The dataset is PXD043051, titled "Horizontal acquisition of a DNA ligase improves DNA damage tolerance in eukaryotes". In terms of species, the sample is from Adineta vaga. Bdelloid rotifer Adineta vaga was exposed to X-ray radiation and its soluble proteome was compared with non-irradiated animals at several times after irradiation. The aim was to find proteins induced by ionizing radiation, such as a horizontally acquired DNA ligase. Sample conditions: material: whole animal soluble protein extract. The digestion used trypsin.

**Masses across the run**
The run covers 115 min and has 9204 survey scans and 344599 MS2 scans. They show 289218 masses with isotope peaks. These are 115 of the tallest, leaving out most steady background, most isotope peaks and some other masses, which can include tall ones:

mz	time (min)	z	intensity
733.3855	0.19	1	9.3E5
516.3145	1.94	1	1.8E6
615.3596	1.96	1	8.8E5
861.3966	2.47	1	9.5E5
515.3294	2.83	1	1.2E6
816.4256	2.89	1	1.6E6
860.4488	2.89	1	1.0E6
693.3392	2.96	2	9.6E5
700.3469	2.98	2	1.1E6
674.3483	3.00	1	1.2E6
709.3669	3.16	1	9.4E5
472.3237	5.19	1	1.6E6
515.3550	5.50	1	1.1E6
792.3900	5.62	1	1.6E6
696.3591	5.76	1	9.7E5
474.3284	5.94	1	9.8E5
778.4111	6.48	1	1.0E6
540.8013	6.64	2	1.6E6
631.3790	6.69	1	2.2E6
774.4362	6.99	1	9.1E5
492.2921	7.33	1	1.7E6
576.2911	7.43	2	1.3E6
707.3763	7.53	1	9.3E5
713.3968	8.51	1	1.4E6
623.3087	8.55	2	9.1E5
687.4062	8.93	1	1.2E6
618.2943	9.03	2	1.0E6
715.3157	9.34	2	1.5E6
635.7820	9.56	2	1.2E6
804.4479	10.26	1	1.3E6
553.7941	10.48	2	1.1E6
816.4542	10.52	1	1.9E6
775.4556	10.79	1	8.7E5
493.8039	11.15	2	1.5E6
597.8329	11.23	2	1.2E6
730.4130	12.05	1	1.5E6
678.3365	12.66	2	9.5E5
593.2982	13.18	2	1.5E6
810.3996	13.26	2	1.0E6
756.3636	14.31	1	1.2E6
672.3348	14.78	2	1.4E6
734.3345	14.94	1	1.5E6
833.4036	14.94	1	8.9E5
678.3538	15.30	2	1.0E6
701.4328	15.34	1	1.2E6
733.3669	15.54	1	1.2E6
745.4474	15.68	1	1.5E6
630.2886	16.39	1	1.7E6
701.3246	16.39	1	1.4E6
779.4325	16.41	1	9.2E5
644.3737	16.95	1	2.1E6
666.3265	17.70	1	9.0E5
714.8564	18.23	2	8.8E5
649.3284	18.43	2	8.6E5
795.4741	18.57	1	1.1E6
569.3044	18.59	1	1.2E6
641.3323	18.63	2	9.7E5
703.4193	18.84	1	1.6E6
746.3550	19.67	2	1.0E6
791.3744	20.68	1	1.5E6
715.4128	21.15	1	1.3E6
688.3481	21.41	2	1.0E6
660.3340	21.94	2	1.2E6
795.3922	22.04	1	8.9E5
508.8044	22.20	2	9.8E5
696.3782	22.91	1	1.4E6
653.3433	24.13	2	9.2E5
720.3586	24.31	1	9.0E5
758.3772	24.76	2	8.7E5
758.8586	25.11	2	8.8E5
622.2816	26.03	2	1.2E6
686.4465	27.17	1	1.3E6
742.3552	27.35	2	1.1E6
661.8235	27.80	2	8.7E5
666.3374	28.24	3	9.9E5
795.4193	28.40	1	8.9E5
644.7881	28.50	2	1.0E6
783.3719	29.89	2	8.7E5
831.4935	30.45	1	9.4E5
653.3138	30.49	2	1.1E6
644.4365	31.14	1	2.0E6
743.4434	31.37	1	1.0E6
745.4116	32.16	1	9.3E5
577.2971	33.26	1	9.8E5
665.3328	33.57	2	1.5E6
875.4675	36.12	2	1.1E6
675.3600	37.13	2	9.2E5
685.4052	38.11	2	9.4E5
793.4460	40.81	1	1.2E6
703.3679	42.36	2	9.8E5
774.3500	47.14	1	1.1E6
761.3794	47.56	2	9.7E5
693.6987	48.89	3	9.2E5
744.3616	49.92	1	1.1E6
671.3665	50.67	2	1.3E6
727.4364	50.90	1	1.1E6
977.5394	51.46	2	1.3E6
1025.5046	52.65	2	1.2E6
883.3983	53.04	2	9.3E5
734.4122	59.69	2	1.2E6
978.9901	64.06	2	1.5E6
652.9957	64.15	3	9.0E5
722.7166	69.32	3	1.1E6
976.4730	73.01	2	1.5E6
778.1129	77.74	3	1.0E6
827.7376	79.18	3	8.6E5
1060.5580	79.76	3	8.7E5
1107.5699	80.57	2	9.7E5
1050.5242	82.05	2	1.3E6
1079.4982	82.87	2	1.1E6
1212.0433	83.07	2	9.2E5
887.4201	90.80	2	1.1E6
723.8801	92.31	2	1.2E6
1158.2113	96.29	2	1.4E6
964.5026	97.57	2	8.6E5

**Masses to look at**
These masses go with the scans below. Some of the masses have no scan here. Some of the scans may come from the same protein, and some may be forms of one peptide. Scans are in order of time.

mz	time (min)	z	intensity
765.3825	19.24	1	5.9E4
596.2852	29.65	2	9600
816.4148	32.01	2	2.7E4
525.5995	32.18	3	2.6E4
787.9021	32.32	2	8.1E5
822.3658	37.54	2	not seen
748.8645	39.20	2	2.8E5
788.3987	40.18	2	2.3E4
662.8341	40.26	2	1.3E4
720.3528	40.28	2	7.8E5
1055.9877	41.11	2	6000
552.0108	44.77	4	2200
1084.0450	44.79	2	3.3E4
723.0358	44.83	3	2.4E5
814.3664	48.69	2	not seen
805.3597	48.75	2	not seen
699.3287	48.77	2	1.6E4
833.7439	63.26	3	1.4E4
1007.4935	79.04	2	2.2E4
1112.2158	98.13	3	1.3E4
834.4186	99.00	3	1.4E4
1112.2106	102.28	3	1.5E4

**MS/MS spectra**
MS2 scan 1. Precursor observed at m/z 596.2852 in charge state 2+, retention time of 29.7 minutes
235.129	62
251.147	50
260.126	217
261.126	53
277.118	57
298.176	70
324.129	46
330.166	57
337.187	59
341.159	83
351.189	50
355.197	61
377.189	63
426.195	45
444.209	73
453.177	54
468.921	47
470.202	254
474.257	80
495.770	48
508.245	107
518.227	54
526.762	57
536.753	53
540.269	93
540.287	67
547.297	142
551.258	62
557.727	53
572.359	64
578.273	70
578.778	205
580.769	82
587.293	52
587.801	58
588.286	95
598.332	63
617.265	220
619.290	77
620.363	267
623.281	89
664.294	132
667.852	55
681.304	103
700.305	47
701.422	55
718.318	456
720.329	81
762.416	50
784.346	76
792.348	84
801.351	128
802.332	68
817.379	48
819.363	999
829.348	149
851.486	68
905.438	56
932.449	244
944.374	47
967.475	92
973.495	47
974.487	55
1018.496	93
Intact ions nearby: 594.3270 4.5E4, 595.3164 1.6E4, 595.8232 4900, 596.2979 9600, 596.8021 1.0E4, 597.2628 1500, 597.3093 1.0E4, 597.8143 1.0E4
Peak annotations: 260.126 b3, 277.118 internal-FE, 324.129 y3-NH3, 341.159 y3, 355.197 b4-H2O, 453.177 y4-NH3, 470.202 y4, 474.257 b5, 508.245 y9-H2O++, 536.753 y10-H2O++, 617.265 y5, 700.305 y6-H2O, 718.318 y6, 801.351 y7-H2O, 802.332 y7-NH3, 819.363 y7, 932.449 y8, 1018.496 b10-H2O
Best candidate: TGTITTFENAH
Confidence: 99%
Protein: Tr-type G domain-containing protein (IZO911_LOCUS27086, A0A814UJL4, Adineta steineri)

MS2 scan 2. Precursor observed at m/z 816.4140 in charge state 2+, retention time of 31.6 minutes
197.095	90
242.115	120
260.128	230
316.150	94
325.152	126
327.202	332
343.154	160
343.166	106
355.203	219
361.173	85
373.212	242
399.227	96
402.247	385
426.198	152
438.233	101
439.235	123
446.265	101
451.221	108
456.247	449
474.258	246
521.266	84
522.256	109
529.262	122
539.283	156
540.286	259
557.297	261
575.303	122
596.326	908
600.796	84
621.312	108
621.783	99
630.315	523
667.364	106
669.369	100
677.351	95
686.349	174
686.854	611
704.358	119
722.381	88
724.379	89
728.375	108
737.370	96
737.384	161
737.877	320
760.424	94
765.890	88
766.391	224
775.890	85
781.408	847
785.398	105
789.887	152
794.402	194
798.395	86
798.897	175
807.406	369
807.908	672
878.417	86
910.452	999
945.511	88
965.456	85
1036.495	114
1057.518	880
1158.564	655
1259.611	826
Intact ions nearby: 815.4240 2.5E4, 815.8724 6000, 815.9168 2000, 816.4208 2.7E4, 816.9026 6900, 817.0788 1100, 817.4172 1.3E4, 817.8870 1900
Against scan 1, this peptide measures about 440.26 Da heavier. Recurring here: scan 1's b3 and b5. Shifted by that mass: scan 1's y3 to 781.408 (y6 here), y4 to 910.452 (y7 here), y5 to 1057.518 (y8 here), y6 to 1158.564 (y9 here), y7 to 1259.611 (y10 here).
Peak annotations: 242.115 b3-H2O, 260.128 b3, 355.203 b4-H2O, 373.212 b4, 402.247 y3, 446.265 a5, 456.247 b5-H2O, 474.258 b5, 529.262 y8++, 557.297 b6-H2O, 575.303 b6, 596.326 y4, 621.312 y10-H2O++, 630.315 y10++, 667.364 y5, 686.854 y11++, 704.358 b7-H2O, 722.381 b7, 728.375 y12-H2O++, 737.370 y12++, 765.890 y13++, 781.408 y6, 807.406 p-H2O++, 807.908 p-NH3++, 910.452 y7, 965.456 b9, 1036.495 b10, 1057.518 y8, 1158.564 y9, 1259.611 y10
Best candidate: TGTITTFENAH[Carbamidomethyl]NLR
Confidence: 90%
Protein: Tr-type G domain-containing protein (IZO911_LOCUS27086, A0A814UJL4, Adineta steineri)

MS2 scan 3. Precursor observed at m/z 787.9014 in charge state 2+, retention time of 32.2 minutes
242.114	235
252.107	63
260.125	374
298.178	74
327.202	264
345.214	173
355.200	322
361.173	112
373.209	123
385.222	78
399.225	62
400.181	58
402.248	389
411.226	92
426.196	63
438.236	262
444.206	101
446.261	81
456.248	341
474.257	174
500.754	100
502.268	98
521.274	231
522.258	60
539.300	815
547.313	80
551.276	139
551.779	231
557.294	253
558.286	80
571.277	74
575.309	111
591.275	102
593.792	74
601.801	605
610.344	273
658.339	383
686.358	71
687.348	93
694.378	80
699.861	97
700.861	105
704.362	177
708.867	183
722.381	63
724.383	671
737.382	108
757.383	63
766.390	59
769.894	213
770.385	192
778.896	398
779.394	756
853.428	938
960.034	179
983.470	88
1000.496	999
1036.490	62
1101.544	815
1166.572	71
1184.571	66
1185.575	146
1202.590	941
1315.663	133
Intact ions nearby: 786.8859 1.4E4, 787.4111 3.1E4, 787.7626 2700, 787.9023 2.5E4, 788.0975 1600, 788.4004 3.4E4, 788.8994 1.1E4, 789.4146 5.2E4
Against scan 2, this peptide measures about 57.03 Da lighter. Recurring here: that scan's b3, b4, b5, b6, b7, b10 and y3. Moved by the same mass: that scan's y4 to 539.300, y5 to 610.344, y6 to 724.383, y7 to 853.428, y8 to 1000.496.
Peak annotations: 242.114 b3-H2O, 252.107 internal-HN, 260.125 b3, 345.214 a4, 355.200 b4-H2O, 373.209 b4, 385.222 y3-NH3, 402.248 y3, 446.261 a5, 456.248 b5-H2O, 474.257 b5, 500.754 y8++, 539.300 y4, 547.313 a6, 551.276 y9++, 557.294 b6-H2O, 575.309 b6, 601.801 y10++, 610.344 y5, 658.339 y11++, 694.378 a7, 699.861 y12-H2O++, 704.362 b7-H2O, 708.867 y12++, 722.381 b7, 724.383 y6, 737.382 y13++, 778.896 p-H2O++, 779.394 p-NH3++, 853.428 y7, 983.470 y8-NH3, 1000.496 y8, 1036.490 b10, 1101.544 y9, 1184.571 y10-H2O, 1185.575 y10-NH3, 1202.590 y10, 1315.663 y11
Best candidate: TGTITTFENAHNLR
Confidence: 99%
Protein: Tr-type G domain-containing protein (IZO911_LOCUS27086, A0A814UJL4, Adineta steineri)

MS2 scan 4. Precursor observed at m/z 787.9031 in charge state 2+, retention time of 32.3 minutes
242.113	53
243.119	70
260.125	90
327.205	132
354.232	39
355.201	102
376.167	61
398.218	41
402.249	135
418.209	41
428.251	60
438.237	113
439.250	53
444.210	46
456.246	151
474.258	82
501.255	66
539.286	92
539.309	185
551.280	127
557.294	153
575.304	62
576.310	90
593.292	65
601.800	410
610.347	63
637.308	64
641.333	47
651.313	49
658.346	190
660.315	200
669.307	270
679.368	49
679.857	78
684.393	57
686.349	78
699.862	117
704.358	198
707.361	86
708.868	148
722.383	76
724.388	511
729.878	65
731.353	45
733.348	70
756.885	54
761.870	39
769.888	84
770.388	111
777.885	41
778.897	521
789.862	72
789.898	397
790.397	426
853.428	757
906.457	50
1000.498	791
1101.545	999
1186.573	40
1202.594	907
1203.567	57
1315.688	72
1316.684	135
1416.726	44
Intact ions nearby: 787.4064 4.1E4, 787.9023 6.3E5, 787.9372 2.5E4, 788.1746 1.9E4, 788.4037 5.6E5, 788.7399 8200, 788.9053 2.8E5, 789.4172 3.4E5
Same precursor as scan 3 and at about the same time. The peaks in common include scan 3's y8, y9, y9++, y10, y10++, y11, y11++ and y12++.
Peak annotations: 242.113 b3-H2O, 260.125 b3, 355.201 b4-H2O, 402.249 y3, 418.209 y7-H2O++, 456.246 b5-H2O, 474.258 b5, 539.309 y4, 551.280 y9++, 557.294 b6-H2O, 575.304 b6, 593.292 y10-NH3++, 601.800 y10++, 610.347 y5, 658.346 y11++, 699.862 y12-H2O++, 704.358 b7-H2O, 707.361 y6-NH3, 708.868 y12++, 722.383 b7, 724.388 y6, 778.897 p-H2O++, 853.428 y7, 1000.498 y8, 1101.545 y9, 1202.594 y10, 1315.688 y11, 1416.726 y12
Best candidate: TGTITTFENAHNLR
Confidence: 99%
Protein: Tr-type G domain-containing protein (IZO911_LOCUS27086, A0A814UJL4, Adineta steineri)

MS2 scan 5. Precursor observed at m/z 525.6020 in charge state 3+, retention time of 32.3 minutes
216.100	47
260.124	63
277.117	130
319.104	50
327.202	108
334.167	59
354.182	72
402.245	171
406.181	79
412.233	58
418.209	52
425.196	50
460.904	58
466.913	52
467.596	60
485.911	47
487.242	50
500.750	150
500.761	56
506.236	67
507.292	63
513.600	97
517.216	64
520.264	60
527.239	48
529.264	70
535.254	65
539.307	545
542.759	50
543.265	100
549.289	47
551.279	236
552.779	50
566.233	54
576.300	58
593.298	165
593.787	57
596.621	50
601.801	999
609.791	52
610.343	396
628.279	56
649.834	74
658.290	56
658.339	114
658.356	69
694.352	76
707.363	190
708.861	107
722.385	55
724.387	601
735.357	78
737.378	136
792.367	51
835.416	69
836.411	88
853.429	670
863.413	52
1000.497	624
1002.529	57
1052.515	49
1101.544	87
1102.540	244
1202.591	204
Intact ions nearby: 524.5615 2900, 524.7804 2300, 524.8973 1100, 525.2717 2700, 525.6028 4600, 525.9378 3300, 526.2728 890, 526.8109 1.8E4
Same neutral mass as scan 3, at another charge and at about the same time. Shared peaks include that scan's y8++, y9, y9++, y10, y10++, y11++, y12++ and y13++.
Peak annotations: 260.124 b3, 277.117 internal-FE, 354.182 y6-NH3++, 402.245 y3, 418.209 y7-H2O++, 500.750 y8++, 539.307 y4, 542.759 y9-NH3++, 551.279 y9++, 601.801 y10++, 610.343 y5, 649.834 y11-NH3++, 658.339 y11++, 707.363 y6-NH3, 708.861 y12++, 724.387 y6, 737.378 y13++, 835.416 y7-H2O, 836.411 y7-NH3, 853.429 y7, 1000.497 y8, 1101.544 y9, 1202.591 y10
Best candidate: TGTITTFENAHNLR
Confidence: 99%
Protein: Tr-type G domain-containing protein (IZO911_LOCUS27086, A0A814UJL4, Adineta steineri)

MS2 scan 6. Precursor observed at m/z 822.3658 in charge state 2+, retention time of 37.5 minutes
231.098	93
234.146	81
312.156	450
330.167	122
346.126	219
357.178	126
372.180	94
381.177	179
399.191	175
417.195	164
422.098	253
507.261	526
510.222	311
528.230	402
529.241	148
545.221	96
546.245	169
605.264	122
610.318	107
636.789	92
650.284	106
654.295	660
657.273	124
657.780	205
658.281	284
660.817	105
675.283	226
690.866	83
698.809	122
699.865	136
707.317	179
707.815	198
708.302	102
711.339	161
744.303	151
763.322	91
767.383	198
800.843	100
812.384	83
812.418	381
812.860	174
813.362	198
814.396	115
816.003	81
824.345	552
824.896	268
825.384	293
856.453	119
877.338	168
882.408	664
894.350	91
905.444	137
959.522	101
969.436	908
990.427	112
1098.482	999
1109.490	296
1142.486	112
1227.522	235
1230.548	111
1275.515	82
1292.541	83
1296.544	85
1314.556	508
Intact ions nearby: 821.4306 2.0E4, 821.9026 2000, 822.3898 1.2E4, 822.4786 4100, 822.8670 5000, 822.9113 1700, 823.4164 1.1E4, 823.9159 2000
Peak annotations: 231.098 b2, 234.146 y2, 312.156 b3-H2O, 330.167 b3, 346.126 internal-SEE, 399.191 b4-H2O, 417.195 b4, 507.261 y4, 528.230 b5-H2O, 546.245 b5, 605.264 y10-H2O++, 654.295 y5, 657.273 b6-H2O, 657.780 y11++, 658.281 y11++ iso1, 675.283 b6, 698.809 y12-NH3++, 707.317 y12++, 707.815 y12++ iso1, 744.303 b7-H2O, 767.383 y6, 813.362 p-H2O++, 877.338 b8, 882.408 y7, 905.444 y8-CH4SO, 969.436 y8, 990.427 b9, 1098.482 y9, 1227.522 y10, 1296.544 y11-H2O, 1314.556 y11
Best candidate: ETVSEESDIM[Oxidation]C[Carbamidomethyl]LSK
Confidence: 99%
Protein: Tr-type G domain-containing protein (IZO911_LOCUS27086, A0A814UJL4, Adineta steineri)

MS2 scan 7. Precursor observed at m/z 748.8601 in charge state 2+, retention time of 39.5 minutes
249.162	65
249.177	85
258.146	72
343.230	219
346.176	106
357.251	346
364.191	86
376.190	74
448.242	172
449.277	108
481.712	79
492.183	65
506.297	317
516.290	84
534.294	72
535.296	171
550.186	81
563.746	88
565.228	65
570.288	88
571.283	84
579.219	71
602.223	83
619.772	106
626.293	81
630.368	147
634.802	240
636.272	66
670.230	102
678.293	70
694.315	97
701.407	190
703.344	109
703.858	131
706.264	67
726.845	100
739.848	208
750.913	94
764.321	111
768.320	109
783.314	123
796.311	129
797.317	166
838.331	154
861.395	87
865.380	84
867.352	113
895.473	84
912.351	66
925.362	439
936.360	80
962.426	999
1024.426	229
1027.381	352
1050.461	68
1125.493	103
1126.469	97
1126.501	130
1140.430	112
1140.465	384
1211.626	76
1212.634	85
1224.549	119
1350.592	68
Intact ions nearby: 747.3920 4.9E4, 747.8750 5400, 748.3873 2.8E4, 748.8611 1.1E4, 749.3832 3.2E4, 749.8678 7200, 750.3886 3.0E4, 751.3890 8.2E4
Peak annotations: 357.251 y3, 448.242 y7++, 570.288 y9++, 602.223 b5, 626.293 y10-NH3++, 630.368 y5, 634.802 y10++, 701.407 y6, 739.848 p-H2O++, 768.320 a6, 796.311 b6, 867.352 b7, 895.473 y7, 1027.381 b8, 1140.465 b9, 1350.592 b11
Best candidate: DLEEDH[Carbamidomethyl]AC[Carbamidomethyl]IPIK
Confidence: 90%
Protein: Tr-type G domain-containing protein (IZO911_LOCUS27086, A0A814UJL4, Adineta steineri)

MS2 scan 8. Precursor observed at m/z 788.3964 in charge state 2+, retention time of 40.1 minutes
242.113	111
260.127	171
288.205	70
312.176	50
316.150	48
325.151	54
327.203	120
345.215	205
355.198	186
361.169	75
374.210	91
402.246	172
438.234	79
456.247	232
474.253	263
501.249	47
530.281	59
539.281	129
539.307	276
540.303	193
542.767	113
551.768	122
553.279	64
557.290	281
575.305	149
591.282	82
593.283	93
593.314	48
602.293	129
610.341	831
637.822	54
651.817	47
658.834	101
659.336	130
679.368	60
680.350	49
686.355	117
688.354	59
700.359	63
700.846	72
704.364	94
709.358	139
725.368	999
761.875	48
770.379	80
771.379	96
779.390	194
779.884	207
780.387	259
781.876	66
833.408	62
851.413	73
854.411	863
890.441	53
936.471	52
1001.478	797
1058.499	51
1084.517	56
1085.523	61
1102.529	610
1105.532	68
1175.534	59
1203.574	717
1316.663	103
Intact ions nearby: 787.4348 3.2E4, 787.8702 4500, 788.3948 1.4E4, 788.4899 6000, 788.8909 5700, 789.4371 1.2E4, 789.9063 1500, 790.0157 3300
Compared with scan 4, this peptide measures about 0.99 Da heavier. Recurring here: scan 4's b3, b5, b6, y3, y4 and y5. Shifted by that mass, divided by the ion's charge: scan 4's y6 to 725.368, y7 to 854.411, y8 to 1001.478, y9 to 1102.529, y9++ to 551.768.
Peak annotations: 242.113 b3-H2O, 260.127 b3, 288.205 y2, 355.198 b4-H2O, 402.246 y3, 456.247 b5-H2O, 474.253 b5, 501.249 y8++, 539.307 y4, 542.767 y9-H2O++, 551.768 y9++, 557.290 b6-H2O, 575.305 b6, 593.283 y10-H2O++, 593.314 y5-NH3, 602.293 y10++, 610.341 y5, 658.834 y11++, 659.336 y11++ iso1, 700.359 y12-H2O++, 700.846 y12-NH3++, 704.364 b7-H2O, 709.358 y12++, 725.368 y6, 779.390 p-H2O++, 779.884 p-NH3++, 780.387 p-NH3++ iso1, 833.408 b8-H2O, 851.413 b8, 854.411 y7, 1001.478 y8, 1084.517 y9-H2O, 1085.523 y9-H2O iso1, 1102.529 y9, 1203.574 y10, 1316.663 y11
Best candidate: TGTITTFEN[Deamidated]AHNLR
Confidence: 99%
Protein: Tr-type G domain-containing protein (IZO911_LOCUS27086, A0A814UJL4, Adineta steineri)

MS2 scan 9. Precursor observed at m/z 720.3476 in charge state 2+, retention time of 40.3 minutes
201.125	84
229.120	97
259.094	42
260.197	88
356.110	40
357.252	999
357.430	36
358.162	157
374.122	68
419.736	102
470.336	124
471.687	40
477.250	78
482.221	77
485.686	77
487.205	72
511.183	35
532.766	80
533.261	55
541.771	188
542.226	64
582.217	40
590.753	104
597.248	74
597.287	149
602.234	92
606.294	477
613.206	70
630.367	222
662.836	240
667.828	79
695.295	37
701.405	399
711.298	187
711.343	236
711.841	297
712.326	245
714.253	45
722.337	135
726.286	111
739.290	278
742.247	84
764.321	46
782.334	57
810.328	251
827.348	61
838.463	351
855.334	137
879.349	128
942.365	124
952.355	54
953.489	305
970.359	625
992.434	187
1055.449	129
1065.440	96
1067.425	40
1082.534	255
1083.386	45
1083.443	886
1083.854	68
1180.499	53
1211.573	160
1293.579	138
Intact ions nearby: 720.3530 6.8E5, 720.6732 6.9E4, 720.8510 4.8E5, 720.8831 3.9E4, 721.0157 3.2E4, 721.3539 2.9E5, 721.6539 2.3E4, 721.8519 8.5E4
Against scan 7, this peptide measures about 57.02 Da lighter. Shared peaks include that scan's b5, y3, y5 and y6. Shifted by that mass: scan 7's b6 to 739.290, b7 to 810.328, b8 to 970.359, b9 to 1083.443, b11 to 1293.579.
Peak annotations: 201.125 a2, 229.120 b2, 259.094 internal-EE, 260.197 y2, 356.110 internal-EED-H2O, 357.252 y3, 358.162 b3, 374.122 internal-EED, 419.736 y7++, 470.336 y4, 477.250 y8++, 482.221 internal-HAC[Carbamidomethyl]I, 485.686 b8++, 487.205 b4, 511.183 internal-EEDH, 532.766 y9-H2O++, 533.261 y9-NH3++, 541.771 y9++, 542.226 b9++, 590.753 b10++, 597.287 y10-H2O++, 602.234 b5, 606.294 y10++, 630.367 y5, 662.836 y11++, 701.405 y6, 711.298 a6, 711.343 p-H2O++, 711.841 p-NH3++, 739.290 b6, 782.334 a7, 810.328 b7, 838.463 y7, 942.365 a8, 952.355 b8-H2O, 953.489 y8, 970.359 b8, 1055.449 a9, 1065.440 b9-H2O, 1082.534 y9, 1083.443 b9, 1180.499 b10, 1211.573 y10, 1293.579 b11
Best candidate: DLEEDHAC[Carbamidomethyl]IPIK
Confidence: 99%
Protein: Tr-type G domain-containing protein (IZO911_LOCUS27086, A0A814UJL4, Adineta steineri)

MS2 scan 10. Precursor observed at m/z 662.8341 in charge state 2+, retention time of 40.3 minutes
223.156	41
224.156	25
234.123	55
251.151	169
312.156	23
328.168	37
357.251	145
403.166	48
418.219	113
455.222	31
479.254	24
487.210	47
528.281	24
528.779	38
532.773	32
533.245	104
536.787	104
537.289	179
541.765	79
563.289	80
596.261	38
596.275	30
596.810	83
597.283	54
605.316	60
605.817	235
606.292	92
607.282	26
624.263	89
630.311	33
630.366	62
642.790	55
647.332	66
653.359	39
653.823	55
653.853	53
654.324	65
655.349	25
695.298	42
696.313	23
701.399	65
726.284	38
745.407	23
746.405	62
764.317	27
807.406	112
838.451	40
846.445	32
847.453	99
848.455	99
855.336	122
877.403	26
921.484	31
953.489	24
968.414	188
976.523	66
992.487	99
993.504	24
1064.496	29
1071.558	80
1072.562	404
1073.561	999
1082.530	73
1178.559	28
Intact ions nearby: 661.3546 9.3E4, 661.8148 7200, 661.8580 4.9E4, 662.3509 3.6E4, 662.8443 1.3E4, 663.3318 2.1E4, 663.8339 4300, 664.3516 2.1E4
Against scan 9, the neutral mass is about 115.03 Da lighter. The peaks in common include scan 9's y3, y5, y6, y7, y8, y9, y9++ and y10++. Moved by the same mass: scan 9's b5 to 487.210 (b4 here), b6 to 624.263 (b5 here), b7 to 695.298 (b6 here), b8 to 855.336 (b7 here), b9 to 968.414 (b8 here).
Peak annotations: 357.251 y3, 487.210 b4, 532.773 y9-H2O++, 533.245 b9++, 541.765 y9++, 597.283 y10-H2O++, 606.292 y10++, 624.263 b5, 630.366 y5, 653.823 p-H2O++, 654.324 p-NH3++, 695.298 b6, 701.399 y6, 838.451 y7, 855.336 b7, 953.489 y8, 968.414 b8, 1082.530 y9, 1178.559 b10
Best candidate: LEEDHAC[Carbamidomethyl]IPIK
Confidence: 99%
Protein: Tr-type G domain-containing protein (IZO911_LOCUS27086, A0A814UJL4, Adineta steineri)

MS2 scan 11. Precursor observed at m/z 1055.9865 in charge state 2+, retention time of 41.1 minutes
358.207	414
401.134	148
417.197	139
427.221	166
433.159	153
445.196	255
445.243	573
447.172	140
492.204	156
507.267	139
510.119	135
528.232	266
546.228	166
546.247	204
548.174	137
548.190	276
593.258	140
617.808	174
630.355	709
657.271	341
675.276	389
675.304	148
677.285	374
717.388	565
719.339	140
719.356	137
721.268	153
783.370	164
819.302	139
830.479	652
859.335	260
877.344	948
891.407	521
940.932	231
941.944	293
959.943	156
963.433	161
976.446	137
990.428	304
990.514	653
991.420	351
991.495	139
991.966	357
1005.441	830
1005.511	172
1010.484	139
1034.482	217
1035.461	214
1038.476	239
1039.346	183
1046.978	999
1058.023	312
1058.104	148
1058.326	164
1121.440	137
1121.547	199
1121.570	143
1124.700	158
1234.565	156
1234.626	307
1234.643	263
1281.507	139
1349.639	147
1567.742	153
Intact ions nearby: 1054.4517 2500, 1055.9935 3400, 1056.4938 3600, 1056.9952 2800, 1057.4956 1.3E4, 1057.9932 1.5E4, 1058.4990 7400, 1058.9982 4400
Against scan 6, the neutral mass is about 467.24 Da heavier. Recurring here: that scan's b4, b5, b6, b8 and b9. Moved by the same mass, divided by the ion's charge: that scan's y5 to 1121.547 (y9 here), y6 to 1234.626 (y10 here), y7 to 1349.639 (y11 here), y11++ to 891.407 (y15++ here), y12++ to 940.932 (y16++ here).
Peak annotations: 358.207 y3, 417.197 b4, 433.159 internal-SEES, 445.196 internal-VSEE, 445.243 y4, 528.232 b5-H2O, 546.247 b5, 617.808 y10++, 630.355 y5, 657.271 b6-H2O, 675.276 b6, 717.388 y6, 783.370 y13++, 830.479 y7, 859.335 b8-H2O, 877.344 b8, 891.407 y15++, 940.932 y16++, 990.428 b9, 990.514 y8, 1046.978 p-H2O++, 1121.547 y9, 1234.626 y10, 1281.507 b11, 1349.639 y11
Best candidate: ETVSEESDIMC[Carbamidomethyl]LSK[Carbamidomethyl]SPNK
Confidence: 90%
Protein: Tr-type G domain-containing protein (IZO911_LOCUS27086, A0A814UJL4, Adineta steineri)

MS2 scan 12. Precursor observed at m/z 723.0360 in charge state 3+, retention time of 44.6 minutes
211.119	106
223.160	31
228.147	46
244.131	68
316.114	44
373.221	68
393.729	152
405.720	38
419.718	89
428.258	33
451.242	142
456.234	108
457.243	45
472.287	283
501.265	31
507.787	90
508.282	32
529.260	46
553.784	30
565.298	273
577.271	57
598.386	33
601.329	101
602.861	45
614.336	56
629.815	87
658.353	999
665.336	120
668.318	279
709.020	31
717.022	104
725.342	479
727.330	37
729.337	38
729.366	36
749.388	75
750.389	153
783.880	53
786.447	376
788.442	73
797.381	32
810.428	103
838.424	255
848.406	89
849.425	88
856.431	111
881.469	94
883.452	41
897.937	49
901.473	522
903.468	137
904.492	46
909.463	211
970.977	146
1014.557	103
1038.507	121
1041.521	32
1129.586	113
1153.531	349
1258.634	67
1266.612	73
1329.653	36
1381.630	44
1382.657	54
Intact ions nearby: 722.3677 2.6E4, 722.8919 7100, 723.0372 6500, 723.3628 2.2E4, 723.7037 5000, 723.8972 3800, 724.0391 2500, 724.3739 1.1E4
Peak annotations: 211.119 b2-NH3, 228.147 b2, 244.131 internal-DK, 316.114 internal-AED, 373.221 y3, 393.729 y7++, 419.718 b8++, 451.242 y8++, 456.234 b4, 472.287 y4, 507.787 y9++, 565.298 y10++, 577.271 b11++, 601.329 y5, 629.815 y11++, 658.353 y6, 665.336 y12++, 668.318 b6, 717.022 p-H2O+++, 725.342 b7, 750.389 y14++, 783.880 b15++, 786.447 y7, 810.428 a8, 838.424 b8, 848.406 b16++, 856.431 y16++, 881.469 a9, 883.452 y8-H2O, 897.937 b17++, 901.473 y8, 909.463 b9, 1014.557 y9, 1038.507 b10, 1129.586 y10, 1153.531 b11, 1258.634 y11, 1266.612 b12, 1329.653 y12, 1381.630 b13
Best candidate: ARPMPDGLAEDIDKGEVTPR
Confidence: 99%
Protein: Tr-type G domain-containing protein (IZO911_LOCUS27086, A0A814UJL4, Adineta steineri)

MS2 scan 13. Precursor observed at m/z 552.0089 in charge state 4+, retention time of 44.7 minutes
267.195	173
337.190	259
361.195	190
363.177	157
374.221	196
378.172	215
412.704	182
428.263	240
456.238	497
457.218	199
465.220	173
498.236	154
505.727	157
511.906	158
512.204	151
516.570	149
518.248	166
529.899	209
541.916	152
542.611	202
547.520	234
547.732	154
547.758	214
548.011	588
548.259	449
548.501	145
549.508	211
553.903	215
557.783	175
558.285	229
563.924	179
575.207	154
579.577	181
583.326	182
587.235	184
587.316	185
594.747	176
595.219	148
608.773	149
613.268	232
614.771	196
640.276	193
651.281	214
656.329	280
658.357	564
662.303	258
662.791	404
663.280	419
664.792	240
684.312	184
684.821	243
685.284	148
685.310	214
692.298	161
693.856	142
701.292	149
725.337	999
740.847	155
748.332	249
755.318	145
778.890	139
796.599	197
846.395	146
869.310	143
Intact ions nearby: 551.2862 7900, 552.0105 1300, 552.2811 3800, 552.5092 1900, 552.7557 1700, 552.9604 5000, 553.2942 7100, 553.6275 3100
Peak annotations: -
Best candidate: no confident match

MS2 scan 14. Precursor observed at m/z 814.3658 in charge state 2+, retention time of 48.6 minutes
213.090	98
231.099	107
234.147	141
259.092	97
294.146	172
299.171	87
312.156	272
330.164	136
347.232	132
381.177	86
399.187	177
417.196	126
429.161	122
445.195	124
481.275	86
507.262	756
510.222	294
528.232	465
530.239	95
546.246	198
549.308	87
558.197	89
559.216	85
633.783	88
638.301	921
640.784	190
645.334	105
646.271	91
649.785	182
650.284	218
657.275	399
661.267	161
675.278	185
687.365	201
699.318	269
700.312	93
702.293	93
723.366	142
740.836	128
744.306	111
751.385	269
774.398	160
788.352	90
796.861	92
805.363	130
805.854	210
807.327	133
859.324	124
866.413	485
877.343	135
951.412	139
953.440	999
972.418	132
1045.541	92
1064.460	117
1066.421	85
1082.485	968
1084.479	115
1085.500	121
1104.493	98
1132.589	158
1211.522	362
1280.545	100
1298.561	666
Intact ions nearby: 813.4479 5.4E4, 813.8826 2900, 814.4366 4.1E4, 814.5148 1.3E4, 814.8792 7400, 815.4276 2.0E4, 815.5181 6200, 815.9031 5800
Against scan 6, this peptide measures about 16.00 Da lighter. Recurring here: scan 6's b2, b3, b4, b5, b6, b8, y2 and y4. Moved by the same mass: that scan's y5 to 638.301, y6 to 751.385, y7 to 866.413, y8 to 953.440, y9 to 1082.485.
Peak annotations: 213.090 b2-H2O, 231.099 b2, 234.147 y2, 259.092 internal-EE, 312.156 b3-H2O, 330.164 b3, 347.232 y3, 399.187 b4-H2O, 417.196 b4, 445.195 internal-VSEE, 507.262 y4, 528.232 b5-H2O, 546.246 b5, 638.301 y5, 640.784 y11-H2O++, 649.785 y11++, 650.284 y11++ iso1, 657.275 b6-H2O, 675.278 b6, 699.318 y12++, 740.836 y13-H2O++, 744.306 b7-H2O, 751.385 y6, 805.363 p-H2O++, 805.854 p-NH3++, 859.324 b8-H2O, 866.413 y7, 877.343 b8, 953.440 y8, 972.418 b9-H2O, 1064.460 y9-H2O, 1082.485 y9, 1211.522 y10, 1280.545 y11-H2O, 1298.561 y11
Best candidate: ETVSEESDIMC[Carbamidomethyl]LSK
Confidence: 99%
Protein: Tr-type G domain-containing protein (IZO911_LOCUS27086, A0A814UJL4, Adineta steineri)

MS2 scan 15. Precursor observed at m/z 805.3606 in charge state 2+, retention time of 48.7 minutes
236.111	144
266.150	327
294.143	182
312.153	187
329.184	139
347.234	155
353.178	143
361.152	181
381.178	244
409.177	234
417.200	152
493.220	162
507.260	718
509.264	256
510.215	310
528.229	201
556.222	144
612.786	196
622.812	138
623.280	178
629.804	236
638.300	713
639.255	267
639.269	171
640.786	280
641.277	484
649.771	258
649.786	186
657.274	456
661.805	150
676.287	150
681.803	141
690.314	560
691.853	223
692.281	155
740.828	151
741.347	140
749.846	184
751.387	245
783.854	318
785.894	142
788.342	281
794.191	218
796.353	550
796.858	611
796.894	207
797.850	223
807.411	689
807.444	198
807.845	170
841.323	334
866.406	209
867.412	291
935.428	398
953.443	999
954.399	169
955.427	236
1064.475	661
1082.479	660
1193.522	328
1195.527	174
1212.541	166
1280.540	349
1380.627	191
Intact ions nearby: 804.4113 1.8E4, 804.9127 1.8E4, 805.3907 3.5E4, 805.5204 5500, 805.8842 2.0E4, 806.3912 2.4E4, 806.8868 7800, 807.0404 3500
Against scan 14, the neutral mass is about 18.01 Da lighter. Recurring here: that scan's y3, y4, y5, y6, y7, y8, y9 and y11++. Shifted by that mass: scan 14's b3 to 312.153, b5 to 528.229, b6 to 657.274.
Peak annotations: 294.143 b3-H2O, 312.153 b3, 347.234 y3, 361.152 internal-C[Carbamidomethyl]LS, 381.178 b4-H2O, 417.200 internal-TVSE, 507.260 y4, 510.215 b5-H2O, 528.229 b5, 638.300 y5, 639.269 b6-H2O, 640.786 y11-H2O++, 641.277 y11-NH3++, 649.786 y11++, 657.274 b6, 690.314 y12-H2O++, 740.828 y13-H2O++, 749.846 y13++, 751.387 y6, 796.353 p-H2O++, 796.858 p-NH3++, 841.323 b8-H2O, 866.406 y7, 935.428 y8-H2O, 953.443 y8, 954.399 b9-H2O, 1064.475 y9-H2O, 1082.479 y9, 1193.522 y10-H2O, 1280.540 y11-H2O, 1380.627 y12-NH3
Best candidate: [Glu->pyro-Glu]-ETVSEESDIMC[Carbamidomethyl]LSK
Confidence: 75%
Protein: Tr-type G domain-containing protein (IZO911_LOCUS27086, A0A814UJL4, Adineta steineri), if the peptide is right

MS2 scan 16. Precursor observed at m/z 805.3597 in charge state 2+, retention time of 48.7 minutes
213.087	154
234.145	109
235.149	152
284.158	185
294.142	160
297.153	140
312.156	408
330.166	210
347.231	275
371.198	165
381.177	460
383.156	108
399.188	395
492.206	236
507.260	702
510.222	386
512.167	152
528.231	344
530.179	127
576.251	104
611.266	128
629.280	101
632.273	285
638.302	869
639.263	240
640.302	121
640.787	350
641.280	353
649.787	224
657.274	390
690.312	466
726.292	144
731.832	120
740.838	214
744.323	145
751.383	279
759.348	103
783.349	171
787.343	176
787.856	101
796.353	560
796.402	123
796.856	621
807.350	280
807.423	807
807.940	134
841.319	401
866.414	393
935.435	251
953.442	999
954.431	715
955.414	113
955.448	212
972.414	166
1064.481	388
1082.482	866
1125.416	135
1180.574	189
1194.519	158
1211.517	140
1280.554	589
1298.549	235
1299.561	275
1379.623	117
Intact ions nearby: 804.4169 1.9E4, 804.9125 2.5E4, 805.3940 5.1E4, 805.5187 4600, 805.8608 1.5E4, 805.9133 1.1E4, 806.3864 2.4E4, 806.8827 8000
Relative to scan 14, this peptide measures about 18.01 Da lighter. Shared peaks include that scan's y2, y3, y4, y5, y6, y7, y8 and y9. Shifted by that mass, divided by the ion's charge: that scan's b4 to 399.188, b5 to 528.231, b6 to 657.274, y11 to 1280.554, y11++ to 640.787.
Peak annotations: 213.087 b2-H2O, 234.145 y2, 312.156 b3-H2O, 330.166 b3, 347.231 y3, 381.177 b4-H2O, 399.188 b4, 507.260 y4, 510.222 b5-H2O, 528.231 b5, 629.280 a6, 632.273 y11-NH3++, 638.302 y5, 639.263 b6-H2O, 640.787 y11++, 657.274 b6, 690.312 y12++, 726.292 b7-H2O, 731.832 y13-H2O++, 740.838 y13++, 751.383 y6, 796.353 p-H2O++, 796.856 p-H2O++ iso1, 841.319 b8-H2O, 866.414 y7, 935.435 y8-H2O, 953.442 y8, 972.414 b9, 1064.481 y9-H2O, 1082.482 y9, 1280.554 y11, 1379.623 y12
Best candidate: ETVS[Dehydrated]EESDIMC[Carbamidomethyl]LSK
Confidence: 85%
Protein: Tr-type G domain-containing protein (IZO911_LOCUS27086, A0A814UJL4, Adineta steineri)

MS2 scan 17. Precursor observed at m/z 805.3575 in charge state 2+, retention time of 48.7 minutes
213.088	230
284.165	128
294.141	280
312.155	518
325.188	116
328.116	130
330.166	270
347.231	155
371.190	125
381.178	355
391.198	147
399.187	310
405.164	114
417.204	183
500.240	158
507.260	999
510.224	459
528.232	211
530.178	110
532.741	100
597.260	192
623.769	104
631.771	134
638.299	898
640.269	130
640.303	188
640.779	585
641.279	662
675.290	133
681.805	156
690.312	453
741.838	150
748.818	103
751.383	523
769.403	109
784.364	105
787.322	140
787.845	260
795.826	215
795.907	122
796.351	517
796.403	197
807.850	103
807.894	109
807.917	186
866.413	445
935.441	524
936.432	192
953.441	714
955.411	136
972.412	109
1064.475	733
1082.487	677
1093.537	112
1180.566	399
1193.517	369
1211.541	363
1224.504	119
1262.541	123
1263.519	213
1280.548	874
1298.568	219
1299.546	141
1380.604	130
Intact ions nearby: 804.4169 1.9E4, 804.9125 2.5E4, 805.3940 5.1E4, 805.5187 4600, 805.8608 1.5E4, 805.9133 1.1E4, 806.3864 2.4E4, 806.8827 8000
Peak annotations: 213.088 b2-H2O, 312.155 b3-H2O, 328.116 internal-S[Dehydrated]EE, 330.166 b3, 347.231 y3, 371.190 a4, 381.178 b4-H2O, 399.187 b4, 405.164 internal-IMC[Carbamidomethyl], 507.260 y4, 510.224 b5-H2O, 528.232 b5, 532.741 y9-H2O++, 597.260 y10-H2O++, 631.771 y11-H2O++, 638.299 y5, 640.779 y11++, 641.279 y11++ iso1, 681.805 y12-NH3++, 690.312 y12++, 751.383 y6, 796.351 p-H2O++, 866.413 y7, 935.441 y8-H2O, 953.441 y8, 972.412 b9, 1064.475 y9-H2O, 1082.487 y9, 1193.517 y10-H2O, 1211.541 y10, 1262.541 y11-H2O, 1263.519 y11-NH3, 1280.548 y11
Best candidate: ETVS[Dehydrated]EESDIMC[Carbamidomethyl]LSK
Confidence: 40%
Also possible: ETVSE[Dehydrated]ESDIMC[Carbamidomethyl]LSK 25%; ETVSEES[Dehydrated]DIMC[Carbamidomethyl]LSK 10%; ETVSEE[Dehydrated]SDIMC[Carbamidomethyl]LSK 10%
The site of the modification is ambiguous.
Protein: Tr-type G domain-containing protein (IZO911_LOCUS27086, A0A814UJL4, Adineta steineri)

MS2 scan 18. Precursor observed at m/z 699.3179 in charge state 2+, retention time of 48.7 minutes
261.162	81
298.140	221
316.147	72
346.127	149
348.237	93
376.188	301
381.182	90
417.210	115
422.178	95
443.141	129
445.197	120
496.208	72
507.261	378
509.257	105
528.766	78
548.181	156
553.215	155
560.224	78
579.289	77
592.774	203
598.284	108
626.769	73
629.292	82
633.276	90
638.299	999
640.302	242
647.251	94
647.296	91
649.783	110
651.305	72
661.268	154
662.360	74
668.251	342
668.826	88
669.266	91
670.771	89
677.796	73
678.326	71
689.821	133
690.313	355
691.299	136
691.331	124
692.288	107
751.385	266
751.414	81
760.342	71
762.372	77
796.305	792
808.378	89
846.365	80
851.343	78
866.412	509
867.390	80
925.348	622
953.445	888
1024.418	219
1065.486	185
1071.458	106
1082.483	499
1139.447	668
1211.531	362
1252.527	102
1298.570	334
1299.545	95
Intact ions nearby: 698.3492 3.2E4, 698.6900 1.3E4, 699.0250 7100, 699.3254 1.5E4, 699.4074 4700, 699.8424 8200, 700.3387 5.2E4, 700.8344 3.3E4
Compared with scan 14, this peptide measures about 230.10 Da lighter. Recurring here: scan 14's y5, y6, y7, y8, y9, y10, y11 and y11++. Moved by the same mass: that scan's b5 to 316.147 (b3 here), b8 to 647.251 (b6 here).
Peak annotations: 298.140 b3-H2O, 316.147 b3, 346.127 internal-SEE, 376.188 y6++, 445.197 b4, 507.261 y4, 638.299 y5, 647.251 b6, 649.783 y11++, 690.313 p-H2O++, 751.385 y6, 760.342 b7, 866.412 y7, 953.445 y8, 1082.483 y9, 1211.531 y10, 1298.570 y11
Best candidate: VSEESDIMC[Carbamidomethyl]LSK
Confidence: 99%
Protein: Tr-type G domain-containing protein (IZO911_LOCUS27086, A0A814UJL4, Adineta steineri)

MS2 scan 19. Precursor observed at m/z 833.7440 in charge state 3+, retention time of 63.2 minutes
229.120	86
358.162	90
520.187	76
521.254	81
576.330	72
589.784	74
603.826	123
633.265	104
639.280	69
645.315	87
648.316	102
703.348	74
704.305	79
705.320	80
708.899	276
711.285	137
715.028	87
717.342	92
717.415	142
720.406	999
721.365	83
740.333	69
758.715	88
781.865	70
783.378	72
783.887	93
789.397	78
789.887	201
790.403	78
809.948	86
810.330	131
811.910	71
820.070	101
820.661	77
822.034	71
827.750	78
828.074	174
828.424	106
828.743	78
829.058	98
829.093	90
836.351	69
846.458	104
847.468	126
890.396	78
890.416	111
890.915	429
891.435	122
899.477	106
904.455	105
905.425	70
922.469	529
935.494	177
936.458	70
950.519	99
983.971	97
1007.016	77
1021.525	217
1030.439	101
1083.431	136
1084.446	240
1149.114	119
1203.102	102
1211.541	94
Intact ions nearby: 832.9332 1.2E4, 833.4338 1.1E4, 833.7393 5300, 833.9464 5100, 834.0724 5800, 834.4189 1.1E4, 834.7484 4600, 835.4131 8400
Peak annotations: 229.120 b2, 358.162 b3, 603.826 y10++, 708.899 y12++, 720.406 y6, 789.397 b13++, 810.330 b7, 827.750 p-H2O+++, 828.074 p-NH3+++, 890.416 b15++, 904.455 y8-H2O, 905.425 y8-NH3, 922.469 y8, 1007.016 y17++, 1021.525 y9, 1083.431 b9
Best candidate: DLEEDHAC[Carbamidomethyl]IPIK[Carbamidomethyl]VSDPVVSYR
Confidence: 40%
Protein: Tr-type G domain-containing protein (IZO911_LOCUS27086, A0A814UJL4, Adineta steineri), if the peptide is right

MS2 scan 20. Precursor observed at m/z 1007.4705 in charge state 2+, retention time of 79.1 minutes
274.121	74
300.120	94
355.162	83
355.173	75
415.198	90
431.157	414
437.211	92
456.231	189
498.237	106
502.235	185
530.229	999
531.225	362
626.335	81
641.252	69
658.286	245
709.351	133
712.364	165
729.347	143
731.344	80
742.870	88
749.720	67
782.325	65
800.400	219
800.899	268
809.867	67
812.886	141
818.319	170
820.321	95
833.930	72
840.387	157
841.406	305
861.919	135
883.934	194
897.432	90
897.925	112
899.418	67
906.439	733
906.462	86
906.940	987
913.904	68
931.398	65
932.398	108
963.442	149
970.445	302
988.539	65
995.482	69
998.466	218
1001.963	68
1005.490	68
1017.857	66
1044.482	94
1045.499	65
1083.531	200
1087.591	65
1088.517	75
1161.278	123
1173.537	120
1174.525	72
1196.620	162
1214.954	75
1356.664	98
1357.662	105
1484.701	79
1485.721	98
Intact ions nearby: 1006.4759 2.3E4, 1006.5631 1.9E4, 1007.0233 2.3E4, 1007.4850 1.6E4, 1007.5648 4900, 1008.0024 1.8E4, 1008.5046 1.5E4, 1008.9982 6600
Peak annotations: 274.121 internal-C[Carbamidomethyl]I, 300.120 b3, 431.157 b4, 456.231 internal-PMVQ, 502.235 a5, 530.229 b5, 641.252 b6-NH3, 658.286 b6, 712.364 y7, 729.347 internal-PMVQC[Carbamidomethyl]I, 742.870 y13++, 818.319 b7, 841.406 y8, 897.432 y16-H2O++, 897.925 y16-NH3++, 906.439 y16++, 906.940 y16++ iso1, 931.398 b8, 970.445 y9, 998.466 p-H2O++, 1044.482 b9, 1083.531 y10, 1173.537 b10, 1196.620 y11, 1356.664 y12, 1357.662 y12 iso1, 1484.701 y13
Best candidate: SDPMVQC[Carbamidomethyl]IIEESGEHIVA
Confidence: 99%
Protein: Tr-type G domain-containing protein (IZO911_LOCUS27086, A0A814UJL4, Adineta steineri)

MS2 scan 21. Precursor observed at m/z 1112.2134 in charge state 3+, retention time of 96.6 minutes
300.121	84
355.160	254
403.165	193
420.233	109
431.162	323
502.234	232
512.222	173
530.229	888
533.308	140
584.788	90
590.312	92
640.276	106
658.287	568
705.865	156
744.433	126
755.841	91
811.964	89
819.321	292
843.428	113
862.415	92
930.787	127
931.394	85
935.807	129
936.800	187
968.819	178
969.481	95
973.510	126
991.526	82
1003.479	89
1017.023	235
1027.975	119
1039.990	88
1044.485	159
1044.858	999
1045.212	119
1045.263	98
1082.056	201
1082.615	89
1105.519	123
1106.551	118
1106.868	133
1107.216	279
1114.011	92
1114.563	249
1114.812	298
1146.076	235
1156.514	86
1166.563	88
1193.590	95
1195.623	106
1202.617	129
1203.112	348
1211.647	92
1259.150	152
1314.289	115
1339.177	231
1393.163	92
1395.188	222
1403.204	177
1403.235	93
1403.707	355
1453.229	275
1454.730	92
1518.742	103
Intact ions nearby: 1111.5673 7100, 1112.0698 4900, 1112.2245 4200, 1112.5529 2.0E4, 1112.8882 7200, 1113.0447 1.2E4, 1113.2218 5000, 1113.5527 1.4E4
Relative to scan 20, the neutral mass is about 1320.69 Da heavier. The peaks in common include that scan's b3, b4, b5, b6, b8 and b9. Shifted by that mass, divided by the ion's charge: that scan's y13++ to 1403.204 (y25++ here).
Peak annotations: 300.121 b3, 403.165 a4, 420.233 y3, 431.162 b4, 502.234 a5, 512.222 b5-H2O, 530.229 b5, 533.308 y4, 640.276 b6-H2O, 658.287 b6, 705.865 y13++, 811.964 y15++, 931.394 b8, 973.510 y18++, 1017.023 y19++, 1044.485 b9, 1044.858 y28+++, 1106.551 p-NH3+++, 1146.076 y21++, 1156.514 b10-NH3, 1193.590 y22-H2O++, 1202.617 y22++, 1203.112 y22++ iso1, 1211.647 y10, 1259.150 y23++, 1339.177 y24++, 1393.163 b26-NH3++, 1403.204 y25++, 1403.707 y25++ iso1
Best candidate: SDPMVQC[Carbamidomethyl]IIEESGEHIVAGAGELHLEIC[Carbamidomethyl]LK
Confidence: 90%
Protein: Tr-type G domain-containing protein (IZO911_LOCUS27086, A0A814UJL4, Adineta steineri)

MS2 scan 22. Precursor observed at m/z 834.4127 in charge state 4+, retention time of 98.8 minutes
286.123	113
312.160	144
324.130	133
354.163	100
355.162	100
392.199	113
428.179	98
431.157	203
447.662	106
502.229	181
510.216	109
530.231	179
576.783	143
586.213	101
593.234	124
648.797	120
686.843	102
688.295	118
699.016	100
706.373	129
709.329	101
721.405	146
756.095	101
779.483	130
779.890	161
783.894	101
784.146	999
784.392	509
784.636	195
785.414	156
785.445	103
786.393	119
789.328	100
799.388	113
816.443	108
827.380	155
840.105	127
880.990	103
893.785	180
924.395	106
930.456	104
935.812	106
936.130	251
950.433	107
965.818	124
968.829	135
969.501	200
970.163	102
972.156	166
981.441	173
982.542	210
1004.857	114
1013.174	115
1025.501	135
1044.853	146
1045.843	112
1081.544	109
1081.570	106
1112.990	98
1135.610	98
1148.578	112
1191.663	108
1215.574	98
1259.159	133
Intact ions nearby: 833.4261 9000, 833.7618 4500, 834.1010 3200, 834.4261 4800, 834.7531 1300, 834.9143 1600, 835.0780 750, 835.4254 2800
Same neutral mass as scan 21, in a different charge state, but 2 min later. The peaks in common include scan 21's b4, b5, y23++ and y28+++.
Peak annotations: 431.157 b4, 530.231 b5, 783.894 y28++++, 935.812 y25+++, 968.829 y26+++, 1044.853 y28+++, 1081.544 y20++, 1259.159 y23++
Best candidate: SDPMVQC[Carbamidomethyl]IIEESGEHIVAGAGELHLEIC[Carbamidomethyl]LK
Confidence: 60%
Protein: Tr-type G domain-containing protein (IZO911_LOCUS27086, A0A814UJL4, Adineta steineri), if the peptide is right

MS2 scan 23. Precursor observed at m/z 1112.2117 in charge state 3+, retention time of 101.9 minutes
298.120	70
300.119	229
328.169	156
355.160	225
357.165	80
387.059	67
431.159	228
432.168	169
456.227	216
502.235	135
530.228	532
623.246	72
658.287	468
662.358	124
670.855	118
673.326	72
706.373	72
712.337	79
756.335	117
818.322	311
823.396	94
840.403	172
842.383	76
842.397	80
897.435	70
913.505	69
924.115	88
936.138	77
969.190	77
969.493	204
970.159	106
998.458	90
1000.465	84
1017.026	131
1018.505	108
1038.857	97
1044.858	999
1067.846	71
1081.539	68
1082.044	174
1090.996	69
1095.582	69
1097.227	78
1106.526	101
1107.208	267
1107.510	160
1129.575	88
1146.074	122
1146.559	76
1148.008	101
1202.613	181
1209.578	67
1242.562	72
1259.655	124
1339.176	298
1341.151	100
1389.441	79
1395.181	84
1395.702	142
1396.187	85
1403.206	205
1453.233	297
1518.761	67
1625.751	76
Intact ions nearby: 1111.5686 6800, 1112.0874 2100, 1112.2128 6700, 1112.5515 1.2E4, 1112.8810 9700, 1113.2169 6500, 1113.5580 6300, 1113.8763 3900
Same precursor as scan 21, but 5 min later. Recurring here: that scan's b5, b6, y19++, y21++, y22++, y24++, y25++ and y28+++.
Peak annotations: 300.119 b3, 328.169 internal-PMV, 431.159 b4, 456.227 internal-PMVQ, 502.235 a5, 530.228 b5, 658.287 b6, 662.358 y5, 818.322 b7, 998.458 b18++, 1017.026 y19++, 1044.858 y28+++, 1081.539 y20++, 1090.996 b21++, 1106.526 p-NH3+++, 1146.074 y21++, 1202.613 y22++, 1339.176 y24++, 1403.206 y25++
Best candidate: SDPMVQC[Carbamidomethyl]IIEESGEHIVAGAGELHLEIC[Carbamidomethyl]LK
Confidence: 90%
Protein: Tr-type G domain-containing protein (IZO911_LOCUS27086, A0A814UJL4, Adineta steineri)

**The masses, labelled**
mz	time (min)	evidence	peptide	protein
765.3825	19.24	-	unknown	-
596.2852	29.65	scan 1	TGTITTFENAH	Tr-type G domain-containing protein (A0A814UJL4)
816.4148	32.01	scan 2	TGTITTFENAH[Carbamidomethyl]NLR	Tr-type G domain-containing protein (A0A814UJL4)
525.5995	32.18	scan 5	TGTITTFENAHNLR	Tr-type G domain-containing protein (A0A814UJL4)
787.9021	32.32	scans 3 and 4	TGTITTFENAHNLR	Tr-type G domain-containing protein (A0A814UJL4)
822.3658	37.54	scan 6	ETVSEESDIM[Oxidation]C[Carbamidomethyl]LSK	Tr-type G domain-containing protein (A0A814UJL4)
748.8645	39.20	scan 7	DLEEDH[Carbamidomethyl]AC[Carbamidomethyl]IPIK	Tr-type G domain-containing protein (A0A814UJL4)
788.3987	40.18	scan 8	TGTITTFEN[Deamidated]AHNLR	Tr-type G domain-containing protein (A0A814UJL4)
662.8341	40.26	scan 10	LEEDHAC[Carbamidomethyl]IPIK	Tr-type G domain-containing protein (A0A814UJL4)
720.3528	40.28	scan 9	DLEEDHAC[Carbamidomethyl]IPIK	Tr-type G domain-containing protein (A0A814UJL4)
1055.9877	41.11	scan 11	ETVSEESDIMC[Carbamidomethyl]LSK[Carbamidomethyl]SPNK	Tr-type G domain-containing protein (A0A814UJL4)
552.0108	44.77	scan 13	unknown	-
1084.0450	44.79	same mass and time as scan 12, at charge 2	ARPMPDGLAEDIDKGEVTPR	Tr-type G domain-containing protein (A0A814UJL4)
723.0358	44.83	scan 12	ARPMPDGLAEDIDKGEVTPR	Tr-type G domain-containing protein (A0A814UJL4)
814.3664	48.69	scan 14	ETVSEESDIMC[Carbamidomethyl]LSK	Tr-type G domain-containing protein (A0A814UJL4)
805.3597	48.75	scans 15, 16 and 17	ETVS[Dehydrated]EESDIMC[Carbamidomethyl]LSK	Tr-type G domain-containing protein (A0A814UJL4)
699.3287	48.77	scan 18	VSEESDIMC[Carbamidomethyl]LSK	Tr-type G domain-containing protein (A0A814UJL4)
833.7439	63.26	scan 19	DLEEDHAC[Carbamidomethyl]IPIK[Carbamidomethyl]VSDPVVSYR (only a guess)	Tr-type G domain-containing protein (A0A814UJL4), if the peptide is right
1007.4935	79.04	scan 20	SDPMVQC[Carbamidomethyl]IIEESGEHIVA	Tr-type G domain-containing protein (A0A814UJL4)
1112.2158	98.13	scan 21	SDPMVQC[Carbamidomethyl]IIEESGEHIVAGAGELHLEIC[Carbamidomethyl]LK	Tr-type G domain-containing protein (A0A814UJL4)
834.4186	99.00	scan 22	SDPMVQC[Carbamidomethyl]IIEESGEHIVAGAGELHLEIC[Carbamidomethyl]LK (uncertain)	Tr-type G domain-containing protein (A0A814UJL4), if the peptide is right
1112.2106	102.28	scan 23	SDPMVQC[Carbamidomethyl]IIEESGEHIVAGAGELHLEIC[Carbamidomethyl]LK	Tr-type G domain-containing protein (A0A814UJL4)

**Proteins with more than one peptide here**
- Scans 1, 2, 3, 4, 5, 6, 7, 8, 9, 10, 11, 12, 14, 16, 17, 18, 20, 21 and 23: 10 peptides of Tr-type G domain-containing protein (IZO911_LOCUS27086, A0A814UJL4, Adineta steineri). These scans cover residues 469-482, 517-558, 568-585 and 593-612 of its 845 residues. Scans 15, 19 and 22 may belong here too.